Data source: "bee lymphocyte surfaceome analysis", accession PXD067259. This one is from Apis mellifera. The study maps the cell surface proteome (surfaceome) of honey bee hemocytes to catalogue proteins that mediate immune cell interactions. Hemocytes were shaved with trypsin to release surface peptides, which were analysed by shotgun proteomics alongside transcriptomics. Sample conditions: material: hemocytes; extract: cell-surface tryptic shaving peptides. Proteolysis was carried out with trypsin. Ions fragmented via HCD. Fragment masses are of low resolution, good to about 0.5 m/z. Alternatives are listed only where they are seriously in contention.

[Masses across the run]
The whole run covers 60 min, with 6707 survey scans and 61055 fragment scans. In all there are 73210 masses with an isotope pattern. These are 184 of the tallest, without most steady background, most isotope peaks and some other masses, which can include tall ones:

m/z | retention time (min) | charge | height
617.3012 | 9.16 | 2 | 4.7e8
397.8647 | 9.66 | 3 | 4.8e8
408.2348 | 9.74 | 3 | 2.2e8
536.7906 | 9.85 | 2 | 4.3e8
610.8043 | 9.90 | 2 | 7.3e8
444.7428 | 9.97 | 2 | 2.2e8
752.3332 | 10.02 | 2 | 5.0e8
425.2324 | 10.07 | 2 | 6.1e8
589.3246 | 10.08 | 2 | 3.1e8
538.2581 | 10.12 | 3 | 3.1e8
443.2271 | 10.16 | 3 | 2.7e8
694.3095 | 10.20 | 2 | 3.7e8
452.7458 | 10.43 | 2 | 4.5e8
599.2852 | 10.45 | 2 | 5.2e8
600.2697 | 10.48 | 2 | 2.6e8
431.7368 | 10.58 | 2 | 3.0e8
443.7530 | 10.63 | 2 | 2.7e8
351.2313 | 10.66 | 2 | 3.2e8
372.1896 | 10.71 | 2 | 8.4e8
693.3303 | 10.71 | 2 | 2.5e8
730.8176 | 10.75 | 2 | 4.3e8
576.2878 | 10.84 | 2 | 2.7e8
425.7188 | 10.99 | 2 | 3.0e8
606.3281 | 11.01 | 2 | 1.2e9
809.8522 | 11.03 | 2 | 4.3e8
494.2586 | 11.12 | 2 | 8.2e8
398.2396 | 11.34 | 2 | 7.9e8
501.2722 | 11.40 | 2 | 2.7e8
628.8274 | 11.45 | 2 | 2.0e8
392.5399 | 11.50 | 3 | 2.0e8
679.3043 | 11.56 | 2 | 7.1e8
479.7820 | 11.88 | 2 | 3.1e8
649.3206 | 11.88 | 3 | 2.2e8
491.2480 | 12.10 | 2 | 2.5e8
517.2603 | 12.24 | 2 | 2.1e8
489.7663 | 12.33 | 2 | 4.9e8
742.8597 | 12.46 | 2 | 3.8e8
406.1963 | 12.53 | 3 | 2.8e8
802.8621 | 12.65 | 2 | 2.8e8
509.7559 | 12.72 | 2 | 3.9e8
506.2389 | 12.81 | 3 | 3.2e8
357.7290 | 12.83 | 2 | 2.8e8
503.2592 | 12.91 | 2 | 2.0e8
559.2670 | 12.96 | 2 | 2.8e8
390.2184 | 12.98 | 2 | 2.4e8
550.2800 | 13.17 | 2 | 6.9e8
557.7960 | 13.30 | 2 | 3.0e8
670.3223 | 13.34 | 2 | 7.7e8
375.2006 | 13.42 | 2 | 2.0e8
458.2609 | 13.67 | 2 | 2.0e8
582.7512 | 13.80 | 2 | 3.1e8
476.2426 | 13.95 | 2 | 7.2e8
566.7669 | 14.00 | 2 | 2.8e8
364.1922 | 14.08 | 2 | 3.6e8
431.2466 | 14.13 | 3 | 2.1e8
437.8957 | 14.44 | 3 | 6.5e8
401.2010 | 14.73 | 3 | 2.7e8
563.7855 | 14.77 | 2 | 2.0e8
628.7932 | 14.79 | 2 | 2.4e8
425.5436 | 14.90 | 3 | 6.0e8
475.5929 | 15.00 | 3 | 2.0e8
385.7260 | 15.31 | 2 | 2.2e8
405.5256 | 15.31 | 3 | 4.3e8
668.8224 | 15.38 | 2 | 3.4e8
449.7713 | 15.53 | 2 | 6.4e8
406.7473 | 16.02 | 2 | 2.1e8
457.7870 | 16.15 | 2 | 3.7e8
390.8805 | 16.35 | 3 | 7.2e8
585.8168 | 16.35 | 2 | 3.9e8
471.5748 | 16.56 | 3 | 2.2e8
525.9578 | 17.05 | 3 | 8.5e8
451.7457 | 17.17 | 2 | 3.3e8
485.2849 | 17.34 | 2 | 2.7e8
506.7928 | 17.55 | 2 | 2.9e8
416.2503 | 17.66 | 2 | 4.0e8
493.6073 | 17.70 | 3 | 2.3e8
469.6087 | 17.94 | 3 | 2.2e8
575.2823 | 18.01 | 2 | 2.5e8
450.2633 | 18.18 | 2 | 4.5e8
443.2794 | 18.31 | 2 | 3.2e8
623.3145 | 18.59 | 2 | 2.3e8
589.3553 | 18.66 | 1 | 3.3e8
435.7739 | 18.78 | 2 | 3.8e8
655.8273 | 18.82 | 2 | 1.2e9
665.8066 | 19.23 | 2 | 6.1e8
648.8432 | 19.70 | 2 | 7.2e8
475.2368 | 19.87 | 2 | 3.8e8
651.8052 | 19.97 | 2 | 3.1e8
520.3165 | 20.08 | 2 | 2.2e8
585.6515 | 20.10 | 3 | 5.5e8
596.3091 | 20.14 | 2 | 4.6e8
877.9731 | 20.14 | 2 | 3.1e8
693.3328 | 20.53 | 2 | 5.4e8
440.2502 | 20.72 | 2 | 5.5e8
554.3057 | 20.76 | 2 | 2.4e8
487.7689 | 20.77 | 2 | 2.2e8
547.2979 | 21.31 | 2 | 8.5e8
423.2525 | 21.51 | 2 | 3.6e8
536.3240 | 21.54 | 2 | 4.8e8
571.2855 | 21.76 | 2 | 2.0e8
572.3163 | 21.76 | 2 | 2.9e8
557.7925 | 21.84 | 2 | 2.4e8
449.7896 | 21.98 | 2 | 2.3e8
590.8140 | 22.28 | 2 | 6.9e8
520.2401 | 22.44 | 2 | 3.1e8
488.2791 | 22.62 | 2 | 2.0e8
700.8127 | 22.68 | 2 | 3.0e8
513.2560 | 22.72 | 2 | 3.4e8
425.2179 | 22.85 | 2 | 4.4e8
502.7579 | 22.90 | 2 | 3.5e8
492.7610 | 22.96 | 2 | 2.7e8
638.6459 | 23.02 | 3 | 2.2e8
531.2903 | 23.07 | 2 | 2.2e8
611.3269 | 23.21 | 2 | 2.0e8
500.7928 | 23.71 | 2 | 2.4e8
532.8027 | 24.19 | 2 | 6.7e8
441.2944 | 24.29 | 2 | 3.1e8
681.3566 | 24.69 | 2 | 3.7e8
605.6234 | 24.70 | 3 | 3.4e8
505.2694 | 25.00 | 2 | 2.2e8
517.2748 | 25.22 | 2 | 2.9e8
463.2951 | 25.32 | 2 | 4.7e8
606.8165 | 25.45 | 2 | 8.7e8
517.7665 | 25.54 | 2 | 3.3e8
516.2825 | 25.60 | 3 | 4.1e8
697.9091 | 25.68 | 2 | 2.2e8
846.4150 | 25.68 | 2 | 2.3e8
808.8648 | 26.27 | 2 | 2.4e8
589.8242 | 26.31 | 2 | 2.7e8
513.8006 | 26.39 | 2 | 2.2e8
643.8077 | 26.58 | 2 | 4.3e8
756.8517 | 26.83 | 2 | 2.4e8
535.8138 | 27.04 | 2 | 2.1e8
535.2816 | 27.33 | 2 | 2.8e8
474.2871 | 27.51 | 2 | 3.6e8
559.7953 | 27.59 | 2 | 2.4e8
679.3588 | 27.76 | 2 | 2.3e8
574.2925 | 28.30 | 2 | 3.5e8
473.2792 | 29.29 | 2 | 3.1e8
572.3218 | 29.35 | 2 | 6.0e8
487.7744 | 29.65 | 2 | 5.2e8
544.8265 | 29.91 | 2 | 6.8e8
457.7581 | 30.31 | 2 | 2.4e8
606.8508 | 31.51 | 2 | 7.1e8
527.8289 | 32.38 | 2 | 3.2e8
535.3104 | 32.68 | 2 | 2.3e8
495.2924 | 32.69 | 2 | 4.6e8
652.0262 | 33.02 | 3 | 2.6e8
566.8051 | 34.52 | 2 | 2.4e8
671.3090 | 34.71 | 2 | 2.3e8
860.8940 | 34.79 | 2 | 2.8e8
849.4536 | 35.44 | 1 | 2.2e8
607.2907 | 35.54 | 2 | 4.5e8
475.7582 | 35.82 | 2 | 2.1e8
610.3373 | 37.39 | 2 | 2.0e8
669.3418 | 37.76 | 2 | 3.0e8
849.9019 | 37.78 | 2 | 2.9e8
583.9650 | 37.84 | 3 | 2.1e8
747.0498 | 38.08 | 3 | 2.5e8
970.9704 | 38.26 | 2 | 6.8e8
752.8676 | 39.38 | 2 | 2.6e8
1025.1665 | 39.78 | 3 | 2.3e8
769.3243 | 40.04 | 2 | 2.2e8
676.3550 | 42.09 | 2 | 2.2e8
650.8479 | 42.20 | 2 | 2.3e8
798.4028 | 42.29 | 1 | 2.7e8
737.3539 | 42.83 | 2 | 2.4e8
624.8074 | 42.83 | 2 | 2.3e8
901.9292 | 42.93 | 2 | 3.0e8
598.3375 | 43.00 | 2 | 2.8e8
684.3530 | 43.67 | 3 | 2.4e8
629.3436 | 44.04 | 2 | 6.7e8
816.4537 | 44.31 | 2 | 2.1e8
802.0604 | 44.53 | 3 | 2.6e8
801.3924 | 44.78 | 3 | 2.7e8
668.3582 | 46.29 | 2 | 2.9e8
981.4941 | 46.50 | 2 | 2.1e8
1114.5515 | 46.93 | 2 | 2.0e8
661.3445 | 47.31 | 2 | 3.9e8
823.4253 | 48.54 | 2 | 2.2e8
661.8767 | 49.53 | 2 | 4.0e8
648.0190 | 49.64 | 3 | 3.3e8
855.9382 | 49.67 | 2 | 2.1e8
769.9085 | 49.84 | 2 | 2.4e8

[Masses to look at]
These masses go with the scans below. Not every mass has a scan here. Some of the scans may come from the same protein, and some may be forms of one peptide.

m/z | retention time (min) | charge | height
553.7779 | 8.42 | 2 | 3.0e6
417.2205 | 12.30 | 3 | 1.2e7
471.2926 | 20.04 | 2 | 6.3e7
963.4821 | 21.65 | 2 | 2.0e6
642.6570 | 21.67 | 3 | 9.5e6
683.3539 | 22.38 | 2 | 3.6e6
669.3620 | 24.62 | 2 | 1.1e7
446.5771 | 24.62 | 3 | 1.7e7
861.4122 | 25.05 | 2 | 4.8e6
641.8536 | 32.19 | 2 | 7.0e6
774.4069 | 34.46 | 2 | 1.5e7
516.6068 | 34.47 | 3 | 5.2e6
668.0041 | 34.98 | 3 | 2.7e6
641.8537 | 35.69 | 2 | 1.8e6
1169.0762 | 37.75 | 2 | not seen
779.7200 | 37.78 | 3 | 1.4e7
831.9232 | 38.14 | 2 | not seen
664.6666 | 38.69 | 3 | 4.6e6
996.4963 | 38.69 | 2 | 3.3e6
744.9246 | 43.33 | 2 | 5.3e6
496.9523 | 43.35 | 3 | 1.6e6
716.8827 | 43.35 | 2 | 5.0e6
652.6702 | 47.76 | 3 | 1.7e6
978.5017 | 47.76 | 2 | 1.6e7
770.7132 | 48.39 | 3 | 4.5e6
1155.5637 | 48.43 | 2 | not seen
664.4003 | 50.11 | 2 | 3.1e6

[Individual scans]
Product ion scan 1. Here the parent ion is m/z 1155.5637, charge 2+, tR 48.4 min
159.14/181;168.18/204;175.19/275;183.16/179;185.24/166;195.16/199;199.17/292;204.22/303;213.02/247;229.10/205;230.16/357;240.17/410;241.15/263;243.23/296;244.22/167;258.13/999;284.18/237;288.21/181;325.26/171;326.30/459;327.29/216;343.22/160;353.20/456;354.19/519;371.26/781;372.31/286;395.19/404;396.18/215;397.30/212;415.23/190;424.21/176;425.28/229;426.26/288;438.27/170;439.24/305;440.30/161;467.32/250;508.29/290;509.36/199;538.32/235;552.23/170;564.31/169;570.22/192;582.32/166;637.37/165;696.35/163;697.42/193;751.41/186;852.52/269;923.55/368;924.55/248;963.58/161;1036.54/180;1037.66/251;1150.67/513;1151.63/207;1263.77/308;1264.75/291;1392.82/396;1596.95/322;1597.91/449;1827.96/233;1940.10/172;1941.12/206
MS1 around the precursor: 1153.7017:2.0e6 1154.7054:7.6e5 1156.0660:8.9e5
Candidates, best first:
* QEIIDDGFELNLATNEIGYR (prob. 99%)
Assignments: 175.19 [y1 +R], 395.19 [y3 +GY], 508.29 [y4 +I], 637.37 [y5 +E], 751.41 [y6 +N], 852.52 [y7 +T], 923.55 [y8 +A], 1036.54 [y9 +L], 1150.67 [y10 +N], 1263.77 [y11 +L], 1392.82 [y12 +E], 1596.95 [y14 +GF], 1940.10 [y17 +IDD], 258.13 [b2 +QE], 371.26 [b3 +I], 240.17 [b2-H2O], 353.20 [b3-H2O], 354.19 [b3-NH3], 467.32 [b4-NH3], 582.32 [b5-NH3], 696.35 [b6-H2O], 697.42 [b6-NH3], 230.16 [a2], 343.22 [a3], 372.31 [b3 isotope], 924.55 [y8 isotope], 1151.63 [y10 isotope], 1264.75 [y11 isotope], 1941.12 [y17 isotope]

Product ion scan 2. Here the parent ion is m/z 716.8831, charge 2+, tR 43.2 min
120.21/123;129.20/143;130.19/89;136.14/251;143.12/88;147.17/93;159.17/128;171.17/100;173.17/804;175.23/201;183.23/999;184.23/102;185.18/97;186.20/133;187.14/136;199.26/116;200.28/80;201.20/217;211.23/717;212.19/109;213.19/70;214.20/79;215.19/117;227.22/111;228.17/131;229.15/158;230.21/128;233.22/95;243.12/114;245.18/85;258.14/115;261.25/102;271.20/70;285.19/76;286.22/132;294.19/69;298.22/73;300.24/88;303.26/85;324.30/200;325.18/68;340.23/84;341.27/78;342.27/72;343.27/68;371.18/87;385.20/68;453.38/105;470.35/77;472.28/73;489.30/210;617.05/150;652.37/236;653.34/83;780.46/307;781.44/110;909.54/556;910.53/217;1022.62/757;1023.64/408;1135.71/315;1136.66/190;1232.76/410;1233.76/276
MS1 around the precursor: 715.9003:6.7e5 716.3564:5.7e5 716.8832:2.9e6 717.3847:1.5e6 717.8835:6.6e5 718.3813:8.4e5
Candidates, best first:
* TVPLLEQYWQR (prob. 99%)
Assignments: 175.23 [y1 +R], 303.26 [y2 +Q], 489.30 [y3 +W], 652.37 [y4 +Y], 780.46 [y5 +Q], 909.54 [y6 +E], 1022.62 [y7 +L], 1135.71 [y8 +L], 1232.76 [y9 +P], 617.05 [y9 2+], 201.20 [b2 +TV], 298.22 [b3 +P], 285.19 [y2-H2O], 286.22 [y2-NH3], 472.28 [y3-NH3], 183.23 [b2-H2O], 173.17 [a2], 136.14 [immonium Y], 159.17 [immonium W], 653.34 [y4 isotope], 781.44 [y5 isotope], 910.53 [y6 isotope], 1023.64 [y7 isotope], 1136.66 [y8 isotope], 1233.76 [y9 isotope]

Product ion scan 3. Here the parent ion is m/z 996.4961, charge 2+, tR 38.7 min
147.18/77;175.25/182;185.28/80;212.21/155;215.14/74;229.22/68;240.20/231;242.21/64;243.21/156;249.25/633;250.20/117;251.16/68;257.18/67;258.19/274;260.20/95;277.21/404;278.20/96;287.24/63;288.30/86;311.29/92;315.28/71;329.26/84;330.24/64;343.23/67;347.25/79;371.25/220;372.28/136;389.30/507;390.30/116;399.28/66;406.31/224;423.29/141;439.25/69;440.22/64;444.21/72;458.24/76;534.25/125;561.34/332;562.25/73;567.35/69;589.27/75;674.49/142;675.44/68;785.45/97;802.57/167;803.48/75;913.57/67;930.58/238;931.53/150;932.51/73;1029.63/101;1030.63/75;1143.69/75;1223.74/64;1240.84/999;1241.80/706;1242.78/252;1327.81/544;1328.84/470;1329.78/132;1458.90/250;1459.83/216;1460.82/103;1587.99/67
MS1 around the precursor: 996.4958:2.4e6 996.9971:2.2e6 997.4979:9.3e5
Candidates, best first:
* YLEQMSPNVQQIGDTLR (prob. 99%)
Assignments: 175.25 [y1 +R], 288.30 [y2 +L], 389.30 [y3 +T], 561.34 [y5 +GD], 674.49 [y6 +I], 802.57 [y7 +Q], 930.58 [y8 +Q], 1029.63 [y9 +V], 1143.69 [y10 +N], 1240.84 [y11 +P], 1327.81 [y12 +S], 1458.90 [y13 +M], 277.21 [b2 +YL], 406.31 [b3 +E], 534.25 [b4 +Q], 371.25 [y3-H2O], 913.57 [y8-NH3], 1223.74 [y11-NH3], 260.20 [b2-NH3], 249.25 [a2], 390.30 [y3 isotope], 562.25 [y5 isotope], 675.44 [y6 isotope], 803.48 [y7 isotope], 931.53 [y8 isotope], 1030.63 [y9 isotope], 1241.80 [y11 isotope], 1328.84 [y12 isotope], 1459.83 [y13 isotope]

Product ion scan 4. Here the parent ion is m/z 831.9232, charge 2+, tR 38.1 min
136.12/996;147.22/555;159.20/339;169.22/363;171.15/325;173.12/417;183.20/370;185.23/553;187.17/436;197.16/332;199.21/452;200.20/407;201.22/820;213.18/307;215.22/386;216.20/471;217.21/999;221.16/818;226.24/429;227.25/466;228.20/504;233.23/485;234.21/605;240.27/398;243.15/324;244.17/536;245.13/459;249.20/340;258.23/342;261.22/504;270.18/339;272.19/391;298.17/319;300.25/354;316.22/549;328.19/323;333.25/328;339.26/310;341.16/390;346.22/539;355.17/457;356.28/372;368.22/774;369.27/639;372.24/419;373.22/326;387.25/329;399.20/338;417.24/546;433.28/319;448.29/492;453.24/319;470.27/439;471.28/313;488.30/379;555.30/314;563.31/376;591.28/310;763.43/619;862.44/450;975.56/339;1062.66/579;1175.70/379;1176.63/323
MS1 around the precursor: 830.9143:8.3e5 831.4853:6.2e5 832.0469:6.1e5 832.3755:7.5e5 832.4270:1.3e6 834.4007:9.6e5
Candidates, best first:
* TDEAALSLVSLDTAEK (prob. 99%)
Assignments: 147.22 [y1 +K], 448.29 [y4 +TAE], 563.31 [y5 +D], 763.43 [y7 +SL], 862.44 [y8 +V], 975.56 [y9 +L], 1062.66 [y10 +S], 1175.70 [y11 +L], 217.21 [b2 +TD], 346.22 [b3 +E], 417.24 [b4 +A], 488.30 [b5 +A], 328.19 [b3-H2O], 399.20 [b4-H2O], 470.27 [b5-H2O], 1176.63 [y11 isotope]

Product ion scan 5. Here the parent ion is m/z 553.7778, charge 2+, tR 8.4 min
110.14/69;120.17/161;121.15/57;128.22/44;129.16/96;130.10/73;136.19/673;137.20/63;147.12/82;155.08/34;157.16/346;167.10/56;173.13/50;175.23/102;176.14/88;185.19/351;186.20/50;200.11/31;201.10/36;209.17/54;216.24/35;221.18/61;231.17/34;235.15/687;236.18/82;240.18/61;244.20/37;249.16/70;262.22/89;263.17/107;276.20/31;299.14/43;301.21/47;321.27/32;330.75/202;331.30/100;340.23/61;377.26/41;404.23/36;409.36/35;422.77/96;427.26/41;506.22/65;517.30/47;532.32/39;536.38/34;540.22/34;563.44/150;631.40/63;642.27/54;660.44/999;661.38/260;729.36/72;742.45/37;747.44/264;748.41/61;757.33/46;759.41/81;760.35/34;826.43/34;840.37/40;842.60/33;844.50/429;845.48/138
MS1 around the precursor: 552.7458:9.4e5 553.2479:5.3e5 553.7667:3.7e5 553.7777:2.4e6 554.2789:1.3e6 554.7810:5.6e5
Candidates, best first:
* YVPSPGGQSSK (prob. 99%)
Assignments: 147.12 [y1 +K], 321.27 [y3 +SS], 563.44 [y6 +GGQ], 660.44 [y7 +P], 330.75 [y7 2+], 747.44 [y8 +S], 844.50 [y9 +P], 422.77 [y9 2+], 263.17 [b2 +YV], 129.16 [y1-H2O], 216.24 [y2-H2O], 729.36 [y8-H2O], 826.43 [y9-H2O], 235.15 [a2], 661.38 [y7 isotope], 748.41 [y8 isotope], 845.48 [y9 isotope]

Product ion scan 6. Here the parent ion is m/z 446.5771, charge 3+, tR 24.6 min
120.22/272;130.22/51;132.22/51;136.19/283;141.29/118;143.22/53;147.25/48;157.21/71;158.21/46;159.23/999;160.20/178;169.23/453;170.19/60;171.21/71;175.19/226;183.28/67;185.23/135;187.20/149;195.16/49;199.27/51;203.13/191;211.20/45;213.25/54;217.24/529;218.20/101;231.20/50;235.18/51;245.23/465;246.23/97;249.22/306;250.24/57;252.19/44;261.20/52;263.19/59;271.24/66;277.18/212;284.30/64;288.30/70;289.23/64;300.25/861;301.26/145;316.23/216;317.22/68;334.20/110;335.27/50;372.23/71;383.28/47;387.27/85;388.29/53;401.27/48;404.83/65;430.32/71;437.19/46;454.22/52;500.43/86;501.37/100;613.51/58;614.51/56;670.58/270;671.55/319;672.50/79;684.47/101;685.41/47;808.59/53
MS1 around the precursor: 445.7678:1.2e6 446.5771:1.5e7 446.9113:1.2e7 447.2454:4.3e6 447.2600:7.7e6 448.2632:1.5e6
Candidates, best first:
* SVDDNHGLLVIR (prob. 99%)
Assignments: 175.19 [y1 +R], 288.30 [y2 +I], 387.27 [y3 +V], 500.43 [y4 +L], 613.51 [y5 +L], 670.58 [y6 +G], 187.20 [b2 +SV], 157.21 [y1-H2O], 271.24 [y2-NH3], 169.23 [b2-H2O], 159.23 [a2]

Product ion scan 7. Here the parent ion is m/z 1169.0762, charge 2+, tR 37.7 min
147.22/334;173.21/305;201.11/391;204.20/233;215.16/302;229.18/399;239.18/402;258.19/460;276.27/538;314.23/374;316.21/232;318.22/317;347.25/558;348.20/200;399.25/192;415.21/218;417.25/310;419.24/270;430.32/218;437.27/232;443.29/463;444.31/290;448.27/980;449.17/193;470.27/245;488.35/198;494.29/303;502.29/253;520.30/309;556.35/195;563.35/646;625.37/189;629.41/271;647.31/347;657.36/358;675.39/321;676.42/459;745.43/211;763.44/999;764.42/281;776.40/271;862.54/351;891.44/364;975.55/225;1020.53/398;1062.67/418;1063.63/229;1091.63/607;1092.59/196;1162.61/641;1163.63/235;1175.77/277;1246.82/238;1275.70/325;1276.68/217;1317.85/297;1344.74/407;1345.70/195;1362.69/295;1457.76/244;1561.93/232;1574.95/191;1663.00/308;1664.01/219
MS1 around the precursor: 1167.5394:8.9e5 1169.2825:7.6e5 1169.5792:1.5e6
Compared with scan 4, the neutral mass is about 674.31 Da heavier. Shared peaks include that scan's y1, y4, y5, y7, y8, y9, y10 and y11. Shifted by that mass: that scan's b2 to 891.44 (b8 here), b3 to 1020.53 (b9 here), b4 to 1091.63 (b10 here), b5 to 1162.61 (b11 here).
Candidates, best first:
* ATYTTHTDEAALSLVSLDTAEK (prob. 99%)
Assignments: 147.22 [y1 +K], 276.27 [y2 +E], 347.25 [y3 +A], 448.27 [y4 +T], 563.35 [y5 +D], 676.42 [y6 +L], 763.44 [y7 +S], 862.54 [y8 +V], 975.55 [y9 +L], 1062.67 [y10 +S], 1175.77 [y11 +L], 1246.82 [y12 +A], 1317.85 [y13 +A], 1561.93 [y15 +DE], 1663.00 [y16 +T], 173.21 [b2 +AT], 437.27 [b4 +YT], 675.39 [b6 +TH], 776.40 [b7 +T], 891.44 [b8 +D], 1020.53 [b9 +E], 1091.63 [b10 +A], 1162.61 [b11 +A], 1275.70 [b12 +L], 1362.69 [b13 +S], 1574.95 [b15 +LV], 258.19 [y2-H2O], 430.32 [y4-H2O], 745.43 [y7-H2O], 318.22 [b3-H2O], 419.24 [b4-H2O], 520.30 [b5-H2O], 657.36 [b6-H2O], 1344.74 [b13-H2O], 1457.76 [b14-H2O], 449.17 [y4 isotope], 764.42 [y7 isotope], 1063.63 [y10 isotope], 1092.59 [b10 isotope], 1163.63 [b11 isotope], 1276.68 [b12 isotope], 1345.70 [b13-H2O isotope], 1664.01 [y16 isotope]

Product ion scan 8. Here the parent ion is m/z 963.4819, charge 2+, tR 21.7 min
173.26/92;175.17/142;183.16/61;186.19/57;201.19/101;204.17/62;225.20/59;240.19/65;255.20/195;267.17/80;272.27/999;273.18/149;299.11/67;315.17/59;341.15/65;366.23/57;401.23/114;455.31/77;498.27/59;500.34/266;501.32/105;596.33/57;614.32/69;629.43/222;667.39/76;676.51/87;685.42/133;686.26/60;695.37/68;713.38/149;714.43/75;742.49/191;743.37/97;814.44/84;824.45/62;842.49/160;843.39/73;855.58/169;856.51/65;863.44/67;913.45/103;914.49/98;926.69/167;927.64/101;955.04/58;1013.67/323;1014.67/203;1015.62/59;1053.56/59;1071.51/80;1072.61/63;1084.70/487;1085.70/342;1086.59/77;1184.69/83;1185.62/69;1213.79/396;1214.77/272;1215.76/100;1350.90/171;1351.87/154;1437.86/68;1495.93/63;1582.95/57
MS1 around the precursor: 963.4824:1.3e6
Candidates, best first:
* VTGSSGSHEASAIIEVEPR (prob. 99%)
Assignments: 175.17 [y1 +R], 272.27 [y2 +P], 401.23 [y3 +E], 500.34 [y4 +V], 629.43 [y5 +E], 742.49 [y6 +I], 855.58 [y7 +I], 926.69 [y8 +A], 1013.67 [y9 +S], 1084.70 [y10 +A], 1213.79 [y11 +E], 1350.90 [y12 +H], 1437.86 [y13 +S], 863.44 [y17 2+], 201.19 [b2 +VT], 713.38 [b8], 842.49 [b9 +E], 913.45 [b10 +A], 1071.51 [b12 +SA], 1184.69 [b13 +I], 255.20 [y2-NH3], 183.16 [b2-H2O], 240.19 [b3-H2O], 695.37 [b8-H2O], 824.45 [b9-H2O], 1053.56 [b12-H2O], 173.26 [a2], 685.42 [a8], 814.44 [a9], 501.32 [y4 isotope], 714.43 [b8 isotope], 743.37 [y6 isotope], 843.39 [b9 isotope], 856.51 [y7 isotope], 927.64 [y8 isotope], 1014.67 [y9 isotope], 1072.61 [b12 isotope], 1085.70 [y10 isotope], 1185.62 [b13 isotope], 1214.77 [y11 isotope], 1351.87 [y12 isotope]

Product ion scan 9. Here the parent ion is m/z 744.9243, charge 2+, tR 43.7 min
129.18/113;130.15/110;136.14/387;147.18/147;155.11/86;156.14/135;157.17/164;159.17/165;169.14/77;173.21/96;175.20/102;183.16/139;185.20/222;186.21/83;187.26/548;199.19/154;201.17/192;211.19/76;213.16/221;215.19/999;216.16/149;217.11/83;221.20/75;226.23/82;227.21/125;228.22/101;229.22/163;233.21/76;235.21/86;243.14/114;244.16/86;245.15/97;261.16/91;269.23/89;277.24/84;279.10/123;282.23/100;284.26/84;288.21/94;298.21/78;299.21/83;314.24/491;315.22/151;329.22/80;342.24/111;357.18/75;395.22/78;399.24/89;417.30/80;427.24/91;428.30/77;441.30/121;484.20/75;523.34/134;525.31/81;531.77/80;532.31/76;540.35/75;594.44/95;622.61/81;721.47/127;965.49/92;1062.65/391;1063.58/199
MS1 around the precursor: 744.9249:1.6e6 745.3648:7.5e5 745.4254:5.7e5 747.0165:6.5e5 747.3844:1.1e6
Candidates, best first:
* TIVIPPSLQVVEGH (prob. 99%)
Assignments: 156.14 [y1 +H], 213.16 [y2 +G], 342.24 [y3 +E], 441.30 [y4 +V], 540.35 [y5 +V], 965.49 [y9], 1062.65 [y10 +P], 215.19 [b2 +TI], 314.24 [b3 +V], 427.24 [b4 +I], 187.26 [a2], 1063.58 [y10 isotope]

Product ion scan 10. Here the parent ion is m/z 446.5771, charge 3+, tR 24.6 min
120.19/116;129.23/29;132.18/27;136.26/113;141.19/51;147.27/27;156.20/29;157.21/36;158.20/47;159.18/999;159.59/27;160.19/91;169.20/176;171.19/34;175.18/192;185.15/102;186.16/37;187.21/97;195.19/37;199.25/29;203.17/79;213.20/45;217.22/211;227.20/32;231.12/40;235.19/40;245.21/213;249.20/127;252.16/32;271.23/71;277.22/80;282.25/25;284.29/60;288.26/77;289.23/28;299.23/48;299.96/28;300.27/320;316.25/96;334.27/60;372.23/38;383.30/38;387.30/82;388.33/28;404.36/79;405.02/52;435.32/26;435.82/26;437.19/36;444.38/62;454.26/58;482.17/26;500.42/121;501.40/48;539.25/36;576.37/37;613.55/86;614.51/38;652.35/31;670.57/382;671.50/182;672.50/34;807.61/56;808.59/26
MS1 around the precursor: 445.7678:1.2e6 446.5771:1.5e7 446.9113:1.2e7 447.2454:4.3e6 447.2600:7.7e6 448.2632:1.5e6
Same precursor as scan 6 and at about the same time. Shared peaks include scan 6's b2, y1, y2, y3, y4, y5 and y6.
Candidates, best first:
* SVDDNHGLLVIR (prob. 99%)
Assignments: 175.18 [y1 +R], 288.26 [y2 +I], 387.30 [y3 +V], 500.42 [y4 +L], 613.55 [y5 +L], 670.57 [y6 +G], 807.61 [y7 +H], 404.36 [y7 2+], 576.37 [y10 2+ +DDN], 187.21 [b2 +SV], 157.21 [y1-H2O], 271.23 [y2-NH3], 169.20 [b2-H2O], 159.18 [a2], 388.33 [y3 isotope], 501.40 [y4 isotope], 614.51 [y5 isotope], 671.50 [y6 isotope], 808.59 [y7 isotope]

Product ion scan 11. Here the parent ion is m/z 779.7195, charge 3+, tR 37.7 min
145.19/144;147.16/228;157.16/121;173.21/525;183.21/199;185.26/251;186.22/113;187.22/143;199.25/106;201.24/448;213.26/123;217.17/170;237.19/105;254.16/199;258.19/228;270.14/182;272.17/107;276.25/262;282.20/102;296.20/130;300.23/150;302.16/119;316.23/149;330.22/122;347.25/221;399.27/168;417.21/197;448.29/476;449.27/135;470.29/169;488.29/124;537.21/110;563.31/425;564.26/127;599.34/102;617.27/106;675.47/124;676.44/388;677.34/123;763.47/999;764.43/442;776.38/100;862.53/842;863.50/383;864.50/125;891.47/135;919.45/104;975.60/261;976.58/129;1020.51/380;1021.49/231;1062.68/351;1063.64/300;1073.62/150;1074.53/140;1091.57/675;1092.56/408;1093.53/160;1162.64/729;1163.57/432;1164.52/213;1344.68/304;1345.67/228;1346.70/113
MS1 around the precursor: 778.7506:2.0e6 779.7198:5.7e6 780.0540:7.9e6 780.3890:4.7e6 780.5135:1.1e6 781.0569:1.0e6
The same neutral mass as scan 7, at another charge and at about the same time. Recurring here: scan 7's y3, y4, y5, y6, y7, y8, y9 and y10.
Candidates, best first:
* ATYTTHTDEAALSLVSLDTAEK (prob. 99%)
Assignments: 147.16 [y1 +K], 276.25 [y2 +E], 347.25 [y3 +A], 448.29 [y4 +T], 563.31 [y5 +D], 282.20 [y5 2+], 676.44 [y6 +L], 763.47 [y7 +S], 862.53 [y8 +V], 975.60 [y9 +L], 1062.68 [y10 +S], 173.21 [b2 +AT], 675.47 [b6], 776.38 [b7 +T], 891.47 [b8 +D], 1020.51 [b9 +E], 1091.57 [b10 +A], 1162.64 [b11 +A], 258.19 [y2-H2O], 330.22 [y3-NH3], 1073.62 [b10-H2O], 1344.68 [b13-H2O], 145.19 [a2], 449.27 [y4 isotope], 564.26 [y5 isotope], 677.34 [y6 isotope], 764.43 [y7 isotope], 863.50 [y8 isotope], 976.58 [y9 isotope], 1021.49 [b9 isotope], 1063.64 [y10 isotope], 1092.56 [b10 isotope], 1163.57 [b11 isotope], 1345.67 [b13-H2O isotope]

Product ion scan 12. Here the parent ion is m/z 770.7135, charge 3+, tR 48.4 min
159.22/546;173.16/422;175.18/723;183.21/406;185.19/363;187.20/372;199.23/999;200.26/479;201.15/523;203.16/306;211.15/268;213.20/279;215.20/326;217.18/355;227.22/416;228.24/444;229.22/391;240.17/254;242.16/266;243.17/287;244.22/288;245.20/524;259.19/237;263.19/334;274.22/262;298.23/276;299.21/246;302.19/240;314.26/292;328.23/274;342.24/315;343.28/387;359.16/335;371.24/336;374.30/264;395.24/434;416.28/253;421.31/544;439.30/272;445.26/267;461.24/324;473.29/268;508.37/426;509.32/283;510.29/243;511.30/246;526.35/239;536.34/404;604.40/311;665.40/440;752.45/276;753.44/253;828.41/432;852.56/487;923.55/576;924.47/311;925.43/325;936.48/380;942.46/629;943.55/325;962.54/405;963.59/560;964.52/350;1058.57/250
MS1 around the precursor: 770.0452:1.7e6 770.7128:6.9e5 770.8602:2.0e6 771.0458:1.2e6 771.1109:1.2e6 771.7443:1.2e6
Same neutral mass as scan 1, at another charge and at about the same time. Shared peaks include that scan's b3, y1, y3, y4, y7 and y8.
Candidates, best first:
* QEIIDDGFELNLATNEIGYR (prob. 90%)
Assignments: 175.18 [y1 +R], 395.24 [y3 +GY], 508.37 [y4 +I], 852.56 [y7 +TNE], 923.55 [y8 +A], 371.24 [b3 +QEI], 240.17 [b2-H2O], 343.28 [a3], 924.47 [y8 isotope]

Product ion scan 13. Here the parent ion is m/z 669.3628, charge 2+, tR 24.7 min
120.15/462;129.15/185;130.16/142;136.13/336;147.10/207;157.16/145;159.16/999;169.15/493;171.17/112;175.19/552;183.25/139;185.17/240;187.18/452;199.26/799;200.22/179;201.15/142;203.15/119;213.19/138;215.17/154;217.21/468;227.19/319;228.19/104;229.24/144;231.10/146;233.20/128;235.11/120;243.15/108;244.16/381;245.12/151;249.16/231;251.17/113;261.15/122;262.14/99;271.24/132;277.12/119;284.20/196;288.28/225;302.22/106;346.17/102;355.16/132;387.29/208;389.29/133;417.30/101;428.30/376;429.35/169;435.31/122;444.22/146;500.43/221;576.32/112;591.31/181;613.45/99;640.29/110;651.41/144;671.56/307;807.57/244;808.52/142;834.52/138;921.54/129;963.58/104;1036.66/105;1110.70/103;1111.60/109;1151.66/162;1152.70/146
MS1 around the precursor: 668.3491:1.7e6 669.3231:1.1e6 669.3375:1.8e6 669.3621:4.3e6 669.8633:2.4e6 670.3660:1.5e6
The same neutral mass as scan 6, at another charge and at about the same time. Recurring here: scan 6's b2, y1, y2, y3, y4 and y5.
Candidates, best first:
* SVDDNHGLLVIR (prob. 99%)
Assignments: 175.19 [y1 +R], 288.28 [y2 +I], 387.29 [y3 +V], 500.43 [y4 +L], 613.45 [y5 +L], 807.57 [y7 +HG], 921.54 [y8 +N], 1036.66 [y9 +D], 1151.66 [y10 +D], 576.32 [y10 2+], 187.18 [b2 +SV], 302.22 [b3 +D], 417.30 [b4 +D], 157.16 [y1-H2O], 271.24 [y2-NH3], 169.15 [b2-H2O], 284.20 [b3-H2O], 159.16 [a2], 389.29 [a4], 640.29 [a6], 808.52 [y7 isotope], 1152.70 [y10 isotope]

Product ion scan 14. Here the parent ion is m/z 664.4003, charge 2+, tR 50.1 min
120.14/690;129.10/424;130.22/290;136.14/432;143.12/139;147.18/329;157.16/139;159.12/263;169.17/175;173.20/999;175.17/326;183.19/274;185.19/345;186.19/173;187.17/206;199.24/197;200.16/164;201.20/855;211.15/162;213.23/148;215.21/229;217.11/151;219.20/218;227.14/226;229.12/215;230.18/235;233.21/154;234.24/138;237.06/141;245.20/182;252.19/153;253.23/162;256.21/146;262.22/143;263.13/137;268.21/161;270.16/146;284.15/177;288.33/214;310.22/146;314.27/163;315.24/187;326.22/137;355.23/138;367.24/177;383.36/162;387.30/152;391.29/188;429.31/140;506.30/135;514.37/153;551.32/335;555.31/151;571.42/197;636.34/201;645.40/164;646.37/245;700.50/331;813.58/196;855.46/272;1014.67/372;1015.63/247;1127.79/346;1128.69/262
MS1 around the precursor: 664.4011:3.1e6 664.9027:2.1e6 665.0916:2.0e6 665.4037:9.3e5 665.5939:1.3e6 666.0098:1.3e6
Candidates, best first:
* TVLSNLEAILVR (prob. 99%)
Assignments: 175.17 [y1 +R], 387.30 [y3 +LV], 571.42 [y5 +AI], 700.50 [y6 +E], 813.58 [y7 +L], 1014.67 [y9 +SN], 1127.79 [y10 +L], 201.20 [b2 +TV], 314.27 [b3 +L], 157.16 [y1-H2O], 256.21 [y2-H2O], 183.19 [b2-H2O], 383.36 [b4-H2O], 173.20 [a2], 1015.63 [y9 isotope], 1128.69 [y10 isotope]

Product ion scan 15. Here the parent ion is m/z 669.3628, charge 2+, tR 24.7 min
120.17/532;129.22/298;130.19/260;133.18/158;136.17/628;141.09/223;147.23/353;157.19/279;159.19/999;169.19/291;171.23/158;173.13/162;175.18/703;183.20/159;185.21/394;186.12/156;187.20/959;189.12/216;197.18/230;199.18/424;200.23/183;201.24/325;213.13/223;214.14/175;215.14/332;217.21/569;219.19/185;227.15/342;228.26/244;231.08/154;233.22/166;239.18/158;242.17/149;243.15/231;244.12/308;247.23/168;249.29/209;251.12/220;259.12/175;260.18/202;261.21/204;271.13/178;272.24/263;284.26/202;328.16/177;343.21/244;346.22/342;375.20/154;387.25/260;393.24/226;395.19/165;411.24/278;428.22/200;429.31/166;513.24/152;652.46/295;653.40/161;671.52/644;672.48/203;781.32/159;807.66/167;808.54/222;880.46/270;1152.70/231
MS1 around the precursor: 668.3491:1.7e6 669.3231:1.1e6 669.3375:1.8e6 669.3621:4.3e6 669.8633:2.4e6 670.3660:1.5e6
The same precursor as scan 13 and at about the same time. Recurring here: that scan's b2, y1, y3 and y7.
Candidates, best first:
* SVDDNHGLLVIR (prob. 90%)
Assignments: 175.18 [y1 +R], 387.25 [y3 +VI], 807.66 [y7], 187.20 [b2 +SV], 157.19 [y1-H2O], 271.13 [y2-NH3], 169.19 [b2-H2O], 284.26 [b3-H2O], 513.24 [b5-H2O], 159.19 [a2]

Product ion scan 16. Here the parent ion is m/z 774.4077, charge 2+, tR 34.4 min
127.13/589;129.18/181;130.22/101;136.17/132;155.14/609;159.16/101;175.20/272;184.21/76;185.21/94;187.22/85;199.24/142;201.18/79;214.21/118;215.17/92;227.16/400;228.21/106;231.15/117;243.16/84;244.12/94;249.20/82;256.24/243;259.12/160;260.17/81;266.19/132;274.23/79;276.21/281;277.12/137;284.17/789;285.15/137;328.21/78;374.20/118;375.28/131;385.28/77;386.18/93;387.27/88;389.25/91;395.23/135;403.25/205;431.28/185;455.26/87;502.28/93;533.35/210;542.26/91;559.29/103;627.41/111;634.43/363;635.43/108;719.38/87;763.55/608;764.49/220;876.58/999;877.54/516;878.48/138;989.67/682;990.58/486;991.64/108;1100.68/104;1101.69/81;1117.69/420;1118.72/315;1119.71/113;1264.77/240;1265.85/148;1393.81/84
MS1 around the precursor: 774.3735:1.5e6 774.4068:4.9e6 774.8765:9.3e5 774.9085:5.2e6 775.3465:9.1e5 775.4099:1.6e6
Candidates, best first:
* GPEFQIIETGTTVR (prob. 99%)
Assignments: 175.20 [y1 +R], 274.23 [y2 +V], 375.28 [y3 +T], 533.35 [y5 +GT], 634.43 [y6 +T], 763.55 [y7 +E], 876.58 [y8 +I], 989.67 [y9 +I], 1117.69 [y10 +Q], 1264.77 [y11 +F], 1393.81 [y12 +E], 155.14 [b2 +GP], 284.17 [b3 +E], 431.28 [b4 +F], 559.29 [b5 +Q], 1100.68 [y10-NH3], 266.19 [b3-H2O], 542.26 [b5-NH3], 127.13 [a2], 403.25 [a4], 256.24 [a3 or y2-H2O], 635.43 [y6 isotope], 764.49 [y7 isotope], 877.54 [y8 isotope], 990.58 [y9 isotope], 1101.69 [y10-NH3 isotope], 1118.72 [y10 isotope], 1265.85 [y11 isotope]

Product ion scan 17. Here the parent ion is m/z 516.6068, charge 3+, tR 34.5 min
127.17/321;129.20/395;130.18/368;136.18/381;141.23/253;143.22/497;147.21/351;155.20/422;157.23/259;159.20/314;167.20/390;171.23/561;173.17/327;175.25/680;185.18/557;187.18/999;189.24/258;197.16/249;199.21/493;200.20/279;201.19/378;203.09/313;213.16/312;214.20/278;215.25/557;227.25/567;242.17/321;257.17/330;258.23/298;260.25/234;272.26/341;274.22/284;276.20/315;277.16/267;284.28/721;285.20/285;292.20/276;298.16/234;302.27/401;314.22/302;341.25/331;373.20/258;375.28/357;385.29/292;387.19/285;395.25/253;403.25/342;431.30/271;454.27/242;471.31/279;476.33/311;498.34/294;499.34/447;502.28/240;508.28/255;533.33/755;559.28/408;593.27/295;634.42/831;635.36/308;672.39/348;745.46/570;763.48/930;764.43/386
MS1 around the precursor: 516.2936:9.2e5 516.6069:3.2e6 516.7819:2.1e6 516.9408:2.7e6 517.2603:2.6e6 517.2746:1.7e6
Same neutral mass as scan 16, at another charge and at about the same time. Recurring here: that scan's b3, b4, y1, y2, y3, y5, y6 and y7.
Candidates, best first:
* GPEFQIIETGTTVR (prob. 99%)
Assignments: 175.25 [y1 +R], 274.22 [y2 +V], 375.28 [y3 +T], 476.33 [y4 +T], 533.33 [y5 +G], 634.42 [y6 +T], 763.48 [y7 +E], 155.20 [b2 +GP], 284.28 [b3 +E], 431.30 [b4 +F], 672.39 [b6 +QI], 508.28 [b9 2+ +IET], 157.23 [y1-H2O], 127.17 [a2], 559.28 [b5 or y10 2+], 635.36 [y6 isotope], 764.43 [y7 isotope]

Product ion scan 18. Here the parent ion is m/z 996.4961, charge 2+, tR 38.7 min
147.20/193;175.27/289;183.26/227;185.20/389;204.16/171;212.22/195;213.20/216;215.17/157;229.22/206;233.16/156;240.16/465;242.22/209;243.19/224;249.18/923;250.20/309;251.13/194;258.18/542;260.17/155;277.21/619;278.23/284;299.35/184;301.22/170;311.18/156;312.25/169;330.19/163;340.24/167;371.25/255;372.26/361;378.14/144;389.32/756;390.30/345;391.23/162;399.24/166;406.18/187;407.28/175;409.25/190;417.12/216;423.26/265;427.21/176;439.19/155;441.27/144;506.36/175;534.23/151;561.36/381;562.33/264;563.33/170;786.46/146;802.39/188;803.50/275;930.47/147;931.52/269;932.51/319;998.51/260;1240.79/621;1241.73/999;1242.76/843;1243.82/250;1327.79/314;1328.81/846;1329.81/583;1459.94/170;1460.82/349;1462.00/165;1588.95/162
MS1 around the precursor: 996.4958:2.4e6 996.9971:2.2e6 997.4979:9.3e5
The same precursor as scan 3 and at about the same time. Shared peaks include scan 3's b4, y1, y3, y5, y7, y8, y11 and y12.
Candidates, best first:
* YLEQMSPNVQQIGDTLR (prob. 99%)
Assignments: 175.27 [y1 +R], 389.32 [y3 +TL], 561.36 [y5 +GD], 802.39 [y7 +QI], 930.47 [y8 +Q], 1240.79 [y11 +PNV], 1327.79 [y12 +S], 277.21 [b2 +YL], 406.18 [b3 +E], 534.23 [b4 +Q], 371.25 [y3-H2O], 372.26 [y3-NH3], 260.17 [b2-NH3], 249.18 [a2], 378.14 [a3], 506.36 [a4]

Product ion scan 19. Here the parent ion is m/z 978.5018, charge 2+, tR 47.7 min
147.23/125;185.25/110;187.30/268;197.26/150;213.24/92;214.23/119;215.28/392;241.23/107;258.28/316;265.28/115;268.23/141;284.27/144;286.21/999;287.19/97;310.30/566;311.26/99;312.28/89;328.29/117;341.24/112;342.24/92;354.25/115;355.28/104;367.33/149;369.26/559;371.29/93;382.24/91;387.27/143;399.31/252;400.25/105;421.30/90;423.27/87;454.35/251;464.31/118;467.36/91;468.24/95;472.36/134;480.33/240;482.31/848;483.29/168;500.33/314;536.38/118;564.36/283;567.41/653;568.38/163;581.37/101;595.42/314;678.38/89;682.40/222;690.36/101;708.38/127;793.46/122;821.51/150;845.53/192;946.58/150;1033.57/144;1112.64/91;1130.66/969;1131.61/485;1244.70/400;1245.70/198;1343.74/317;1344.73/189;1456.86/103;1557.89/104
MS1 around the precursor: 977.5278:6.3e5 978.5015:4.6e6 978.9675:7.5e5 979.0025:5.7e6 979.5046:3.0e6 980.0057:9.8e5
Candidates, best first:
* DGILTIVNPSTYDSGIYK (prob. 99%)
Assignments: 147.23 [y1 +K], 310.30 [y2 +Y], 423.27 [y3 +I], 480.33 [y4 +G], 567.41 [y5 +S], 682.40 [y6 +D], 845.53 [y7 +Y], 946.58 [y8 +T], 1033.57 [y9 +S], 1130.66 [y10 +P], 1244.70 [y11 +N], 1343.74 [y12 +V], 1456.86 [y13 +I], 1557.89 [y14 +T], 286.21 [b3 +DGI], 399.31 [b4 +L], 500.33 [b5 +T], 1112.64 [y10-H2O], 268.23 [b3-H2O], 482.31 [b5-H2O], 595.42 [b6-H2O], 258.28 [a3], 371.29 [a4], 472.36 [a5], 483.29 [b5-H2O isotope], 568.38 [y5 isotope], 1131.61 [y10 isotope], 1245.70 [y11 isotope], 1344.73 [y12 isotope]

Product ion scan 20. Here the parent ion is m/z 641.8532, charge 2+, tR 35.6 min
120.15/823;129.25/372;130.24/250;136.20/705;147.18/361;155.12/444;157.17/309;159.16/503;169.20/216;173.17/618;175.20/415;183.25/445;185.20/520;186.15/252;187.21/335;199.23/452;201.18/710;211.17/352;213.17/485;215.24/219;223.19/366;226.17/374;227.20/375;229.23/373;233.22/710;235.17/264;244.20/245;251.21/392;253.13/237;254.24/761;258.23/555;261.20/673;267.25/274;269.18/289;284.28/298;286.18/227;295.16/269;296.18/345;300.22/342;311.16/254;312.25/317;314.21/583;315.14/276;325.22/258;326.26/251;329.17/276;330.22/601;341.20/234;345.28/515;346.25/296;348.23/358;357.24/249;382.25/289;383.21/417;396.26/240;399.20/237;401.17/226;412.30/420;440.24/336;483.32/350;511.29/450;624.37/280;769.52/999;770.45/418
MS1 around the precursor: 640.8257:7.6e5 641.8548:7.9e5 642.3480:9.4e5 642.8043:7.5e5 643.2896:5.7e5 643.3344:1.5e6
Candidates, best first:
* SPDTLPIVN[+0.9840]GIR (prob. 60%)
Assignments: 175.20 [y1 +R], 345.28 [y3 +GI], 769.52 [y7], 185.20 [b2 +SP], 300.22 [b3 +D], 401.17 [b4 +T], 383.21 [b4-H2O], 157.17 [a2 or y1-H2O], 770.45 [y7 isotope]

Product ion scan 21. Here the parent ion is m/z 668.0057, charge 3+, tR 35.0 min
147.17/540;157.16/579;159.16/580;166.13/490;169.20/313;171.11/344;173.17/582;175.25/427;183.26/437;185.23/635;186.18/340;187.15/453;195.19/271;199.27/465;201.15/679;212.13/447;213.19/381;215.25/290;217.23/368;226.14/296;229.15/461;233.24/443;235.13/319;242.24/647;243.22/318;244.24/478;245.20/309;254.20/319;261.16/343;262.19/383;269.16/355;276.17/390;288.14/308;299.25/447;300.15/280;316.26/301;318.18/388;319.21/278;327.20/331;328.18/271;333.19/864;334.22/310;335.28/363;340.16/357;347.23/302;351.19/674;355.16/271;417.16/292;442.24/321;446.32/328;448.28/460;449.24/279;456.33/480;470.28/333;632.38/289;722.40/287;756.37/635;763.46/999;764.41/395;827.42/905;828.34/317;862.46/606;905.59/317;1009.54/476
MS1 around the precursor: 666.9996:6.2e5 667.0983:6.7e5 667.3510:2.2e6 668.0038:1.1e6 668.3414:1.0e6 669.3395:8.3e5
Compared with scan 11, the neutral mass is about 335.14 Da lighter. The peaks in common include scan 11's y1, y2, y3, y4, y7 and y8. Shifted by that mass: scan 11's b6 to 340.16 (b3 here), b10 to 756.37 (b7 here), b11 to 827.42 (b8 here).
Candidates, best first:
* TTHTDEAALSLVSLDTAEK (prob. 99%)
Assignments: 147.17 [y1 +K], 276.17 [y2 +E], 347.23 [y3 +A], 448.28 [y4 +T], 763.46 [y7 +SLD], 862.46 [y8 +V], 340.16 [b3 +TTH], 756.37 [b7], 827.42 [b8 +A], 175.25 [a2], 764.41 [y7 isotope], 828.34 [b8 isotope]

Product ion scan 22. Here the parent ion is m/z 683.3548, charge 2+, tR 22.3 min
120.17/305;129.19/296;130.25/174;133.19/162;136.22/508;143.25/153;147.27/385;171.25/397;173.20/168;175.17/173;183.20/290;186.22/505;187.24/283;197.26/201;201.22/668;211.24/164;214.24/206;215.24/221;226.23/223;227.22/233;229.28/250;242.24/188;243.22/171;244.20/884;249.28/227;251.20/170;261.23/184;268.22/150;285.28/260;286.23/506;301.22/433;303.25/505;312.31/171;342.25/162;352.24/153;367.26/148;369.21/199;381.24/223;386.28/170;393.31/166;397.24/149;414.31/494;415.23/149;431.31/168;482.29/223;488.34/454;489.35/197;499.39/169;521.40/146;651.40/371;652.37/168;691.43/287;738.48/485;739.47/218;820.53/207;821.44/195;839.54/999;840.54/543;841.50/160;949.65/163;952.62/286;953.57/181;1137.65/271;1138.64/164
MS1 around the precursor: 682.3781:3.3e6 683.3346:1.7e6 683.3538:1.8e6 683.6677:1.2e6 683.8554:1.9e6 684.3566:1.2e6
Candidates, best first:
* LGDQITSYGGNLK (prob. 99%)
Assignments: 147.27 [y1 +K], 431.31 [y4 +GNL], 488.34 [y5 +G], 651.40 [y6 +Y], 738.48 [y7 +S], 839.54 [y8 +T], 952.62 [y9 +I], 171.25 [b2 +LG], 286.23 [b3 +D], 414.31 [b4 +Q], 129.19 [y1-H2O], 242.24 [y2-H2O], 268.22 [b3-H2O], 397.24 [b4-NH3], 143.25 [a2], 386.28 [a4], 499.39 [a5], 136.22 [immonium Y], 415.23 [b4 isotope], 489.35 [y5 isotope], 652.37 [y6 isotope], 739.47 [y7 isotope], 840.54 [y8 isotope], 953.57 [y9 isotope]

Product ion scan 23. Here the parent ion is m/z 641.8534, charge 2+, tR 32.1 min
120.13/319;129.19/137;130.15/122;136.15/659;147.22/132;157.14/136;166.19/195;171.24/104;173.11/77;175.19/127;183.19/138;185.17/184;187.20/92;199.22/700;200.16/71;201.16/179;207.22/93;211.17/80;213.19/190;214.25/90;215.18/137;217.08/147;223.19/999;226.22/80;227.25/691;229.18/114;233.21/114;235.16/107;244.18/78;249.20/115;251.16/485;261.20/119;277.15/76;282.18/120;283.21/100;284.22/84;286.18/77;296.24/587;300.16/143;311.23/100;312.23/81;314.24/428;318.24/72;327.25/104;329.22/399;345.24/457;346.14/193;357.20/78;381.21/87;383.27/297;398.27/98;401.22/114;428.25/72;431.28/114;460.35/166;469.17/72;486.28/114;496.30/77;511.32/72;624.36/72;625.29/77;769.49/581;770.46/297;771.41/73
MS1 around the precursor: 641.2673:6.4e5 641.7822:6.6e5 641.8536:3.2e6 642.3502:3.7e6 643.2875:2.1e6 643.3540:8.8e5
Candidates, best first:
* SPDTLPIVN[+0.9840]GIR (prob. 90%)
Assignments: 175.19 [y1 +R], 345.24 [y3 +GI], 460.35 [y4 +N[+0.9840]], 769.49 [y7 +PIV], 185.17 [b2 +SP], 300.16 [b3 +D], 401.22 [b4 +T], 327.25 [y3-H2O], 282.18 [b3-H2O], 383.27 [b4-H2O], 496.30 [b5-H2O], 486.28 [a5], 157.14 [a2 or y1-H2O], 770.46 [y7 isotope]

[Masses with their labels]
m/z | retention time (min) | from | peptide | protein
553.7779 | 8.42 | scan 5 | YVPSPGGQSSK | Basement membrane-specific heparan sulfate proteoglycan core protein isoform X32 (A0A7M7MMJ1)
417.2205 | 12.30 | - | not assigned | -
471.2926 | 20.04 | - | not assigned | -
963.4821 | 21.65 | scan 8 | VTGSSGSHEASAIIEVEPR | Basement membrane-specific heparan sulfate proteoglycan core protein isoform X32 (A0A7M7MMJ1)
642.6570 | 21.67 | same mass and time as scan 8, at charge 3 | VTGSSGSHEASAIIEVEPR | Basement membrane-specific heparan sulfate proteoglycan core protein isoform X32 (A0A7M7MMJ1)
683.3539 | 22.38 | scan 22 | LGDQITSYGGNLK | Basement membrane-specific heparan sulfate proteoglycan core protein isoform X32 (A0A7M7MMJ1)
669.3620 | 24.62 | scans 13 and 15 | SVDDNHGLLVIR | Basement membrane-specific heparan sulfate proteoglycan core protein isoform X32 (A0A7M7MMJ1)
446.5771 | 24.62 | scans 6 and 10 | SVDDNHGLLVIR | Basement membrane-specific heparan sulfate proteoglycan core protein isoform X32 (A0A7M7MMJ1)
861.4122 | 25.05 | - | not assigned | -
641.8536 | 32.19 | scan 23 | SPDTLPIVN[+0.9840]GIR | Basement membrane-specific heparan sulfate proteoglycan core protein isoform X32 (A0A7M7MMJ1)
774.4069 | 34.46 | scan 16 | GPEFQIIETGTTVR | Basement membrane-specific heparan sulfate proteoglycan core protein isoform X32 (A0A7M7MMJ1)
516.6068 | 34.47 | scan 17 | GPEFQIIETGTTVR | Basement membrane-specific heparan sulfate proteoglycan core protein isoform X32 (A0A7M7MMJ1)
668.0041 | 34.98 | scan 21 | TTHTDEAALSLVSLDTAEK | Basement membrane-specific heparan sulfate proteoglycan core protein isoform X32 (A0A7M7MMJ1)
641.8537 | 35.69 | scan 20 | SPDTLPIVN[+0.9840]GIR (uncertain) | Basement membrane-specific heparan sulfate proteoglycan core protein isoform X32 (A0A7M7MMJ1), if the peptide is right
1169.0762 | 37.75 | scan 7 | ATYTTHTDEAALSLVSLDTAEK | Basement membrane-specific heparan sulfate proteoglycan core protein isoform X32 (A0A7M7MMJ1)
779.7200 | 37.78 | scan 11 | ATYTTHTDEAALSLVSLDTAEK | Basement membrane-specific heparan sulfate proteoglycan core protein isoform X32 (A0A7M7MMJ1)
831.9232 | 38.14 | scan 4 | TDEAALSLVSLDTAEK | Basement membrane-specific heparan sulfate proteoglycan core protein isoform X32 (A0A7M7MMJ1)
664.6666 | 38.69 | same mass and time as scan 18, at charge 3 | YLEQMSPNVQQIGDTLR | Basement membrane-specific heparan sulfate proteoglycan core protein isoform X32 (A0A7M7MMJ1)
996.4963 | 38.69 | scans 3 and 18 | YLEQMSPNVQQIGDTLR | Basement membrane-specific heparan sulfate proteoglycan core protein isoform X32 (A0A7M7MMJ1)
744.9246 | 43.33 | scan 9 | TIVIPPSLQVVEGH | Basement membrane-specific heparan sulfate proteoglycan core protein isoform X32 (A0A7M7MMJ1)
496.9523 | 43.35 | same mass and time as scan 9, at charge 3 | TIVIPPSLQVVEGH | Basement membrane-specific heparan sulfate proteoglycan core protein isoform X32 (A0A7M7MMJ1)
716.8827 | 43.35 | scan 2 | TVPLLEQYWQR | Basement membrane-specific heparan sulfate proteoglycan core protein isoform X32 (A0A7M7MMJ1)
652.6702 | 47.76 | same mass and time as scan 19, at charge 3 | DGILTIVNPSTYDSGIYK | Basement membrane-specific heparan sulfate proteoglycan core protein isoform X32 (A0A7M7MMJ1)
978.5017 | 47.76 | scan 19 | DGILTIVNPSTYDSGIYK | Basement membrane-specific heparan sulfate proteoglycan core protein isoform X32 (A0A7M7MMJ1)
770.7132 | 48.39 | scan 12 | QEIIDDGFELNLATNEIGYR | Basement membrane-specific heparan sulfate proteoglycan core protein isoform X32 (A0A7M7MMJ1)
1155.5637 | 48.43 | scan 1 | QEIIDDGFELNLATNEIGYR | Basement membrane-specific heparan sulfate proteoglycan core protein isoform X32 (A0A7M7MMJ1)
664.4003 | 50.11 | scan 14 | TVLSNLEAILVR | Basement membrane-specific heparan sulfate proteoglycan core protein isoform X32 (A0A7M7MMJ1)

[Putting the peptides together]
- Scans 1, 2, 3, 4, 5, 6, 7, 8, 9, 10, 11, 12, 13, 14, 15, 16, 17, 18, 19, 21, 22 and 23: 15 peptides of Basement membrane-specific heparan sulfate proteoglycan core protein isoform X32 (LOC409722, A0A7M7MMJ1). These scans cover residues 1591-1602, 1633-1645, 1650-1660, 1693-1703, 1728-1749, 1938-1957, 2058-2069, 2297-2310, 2339-2350, 2395-2408, 2535-2552, 2614-2630 and 2646-2664 of its 4164 residues. Scan 20 may belong here too.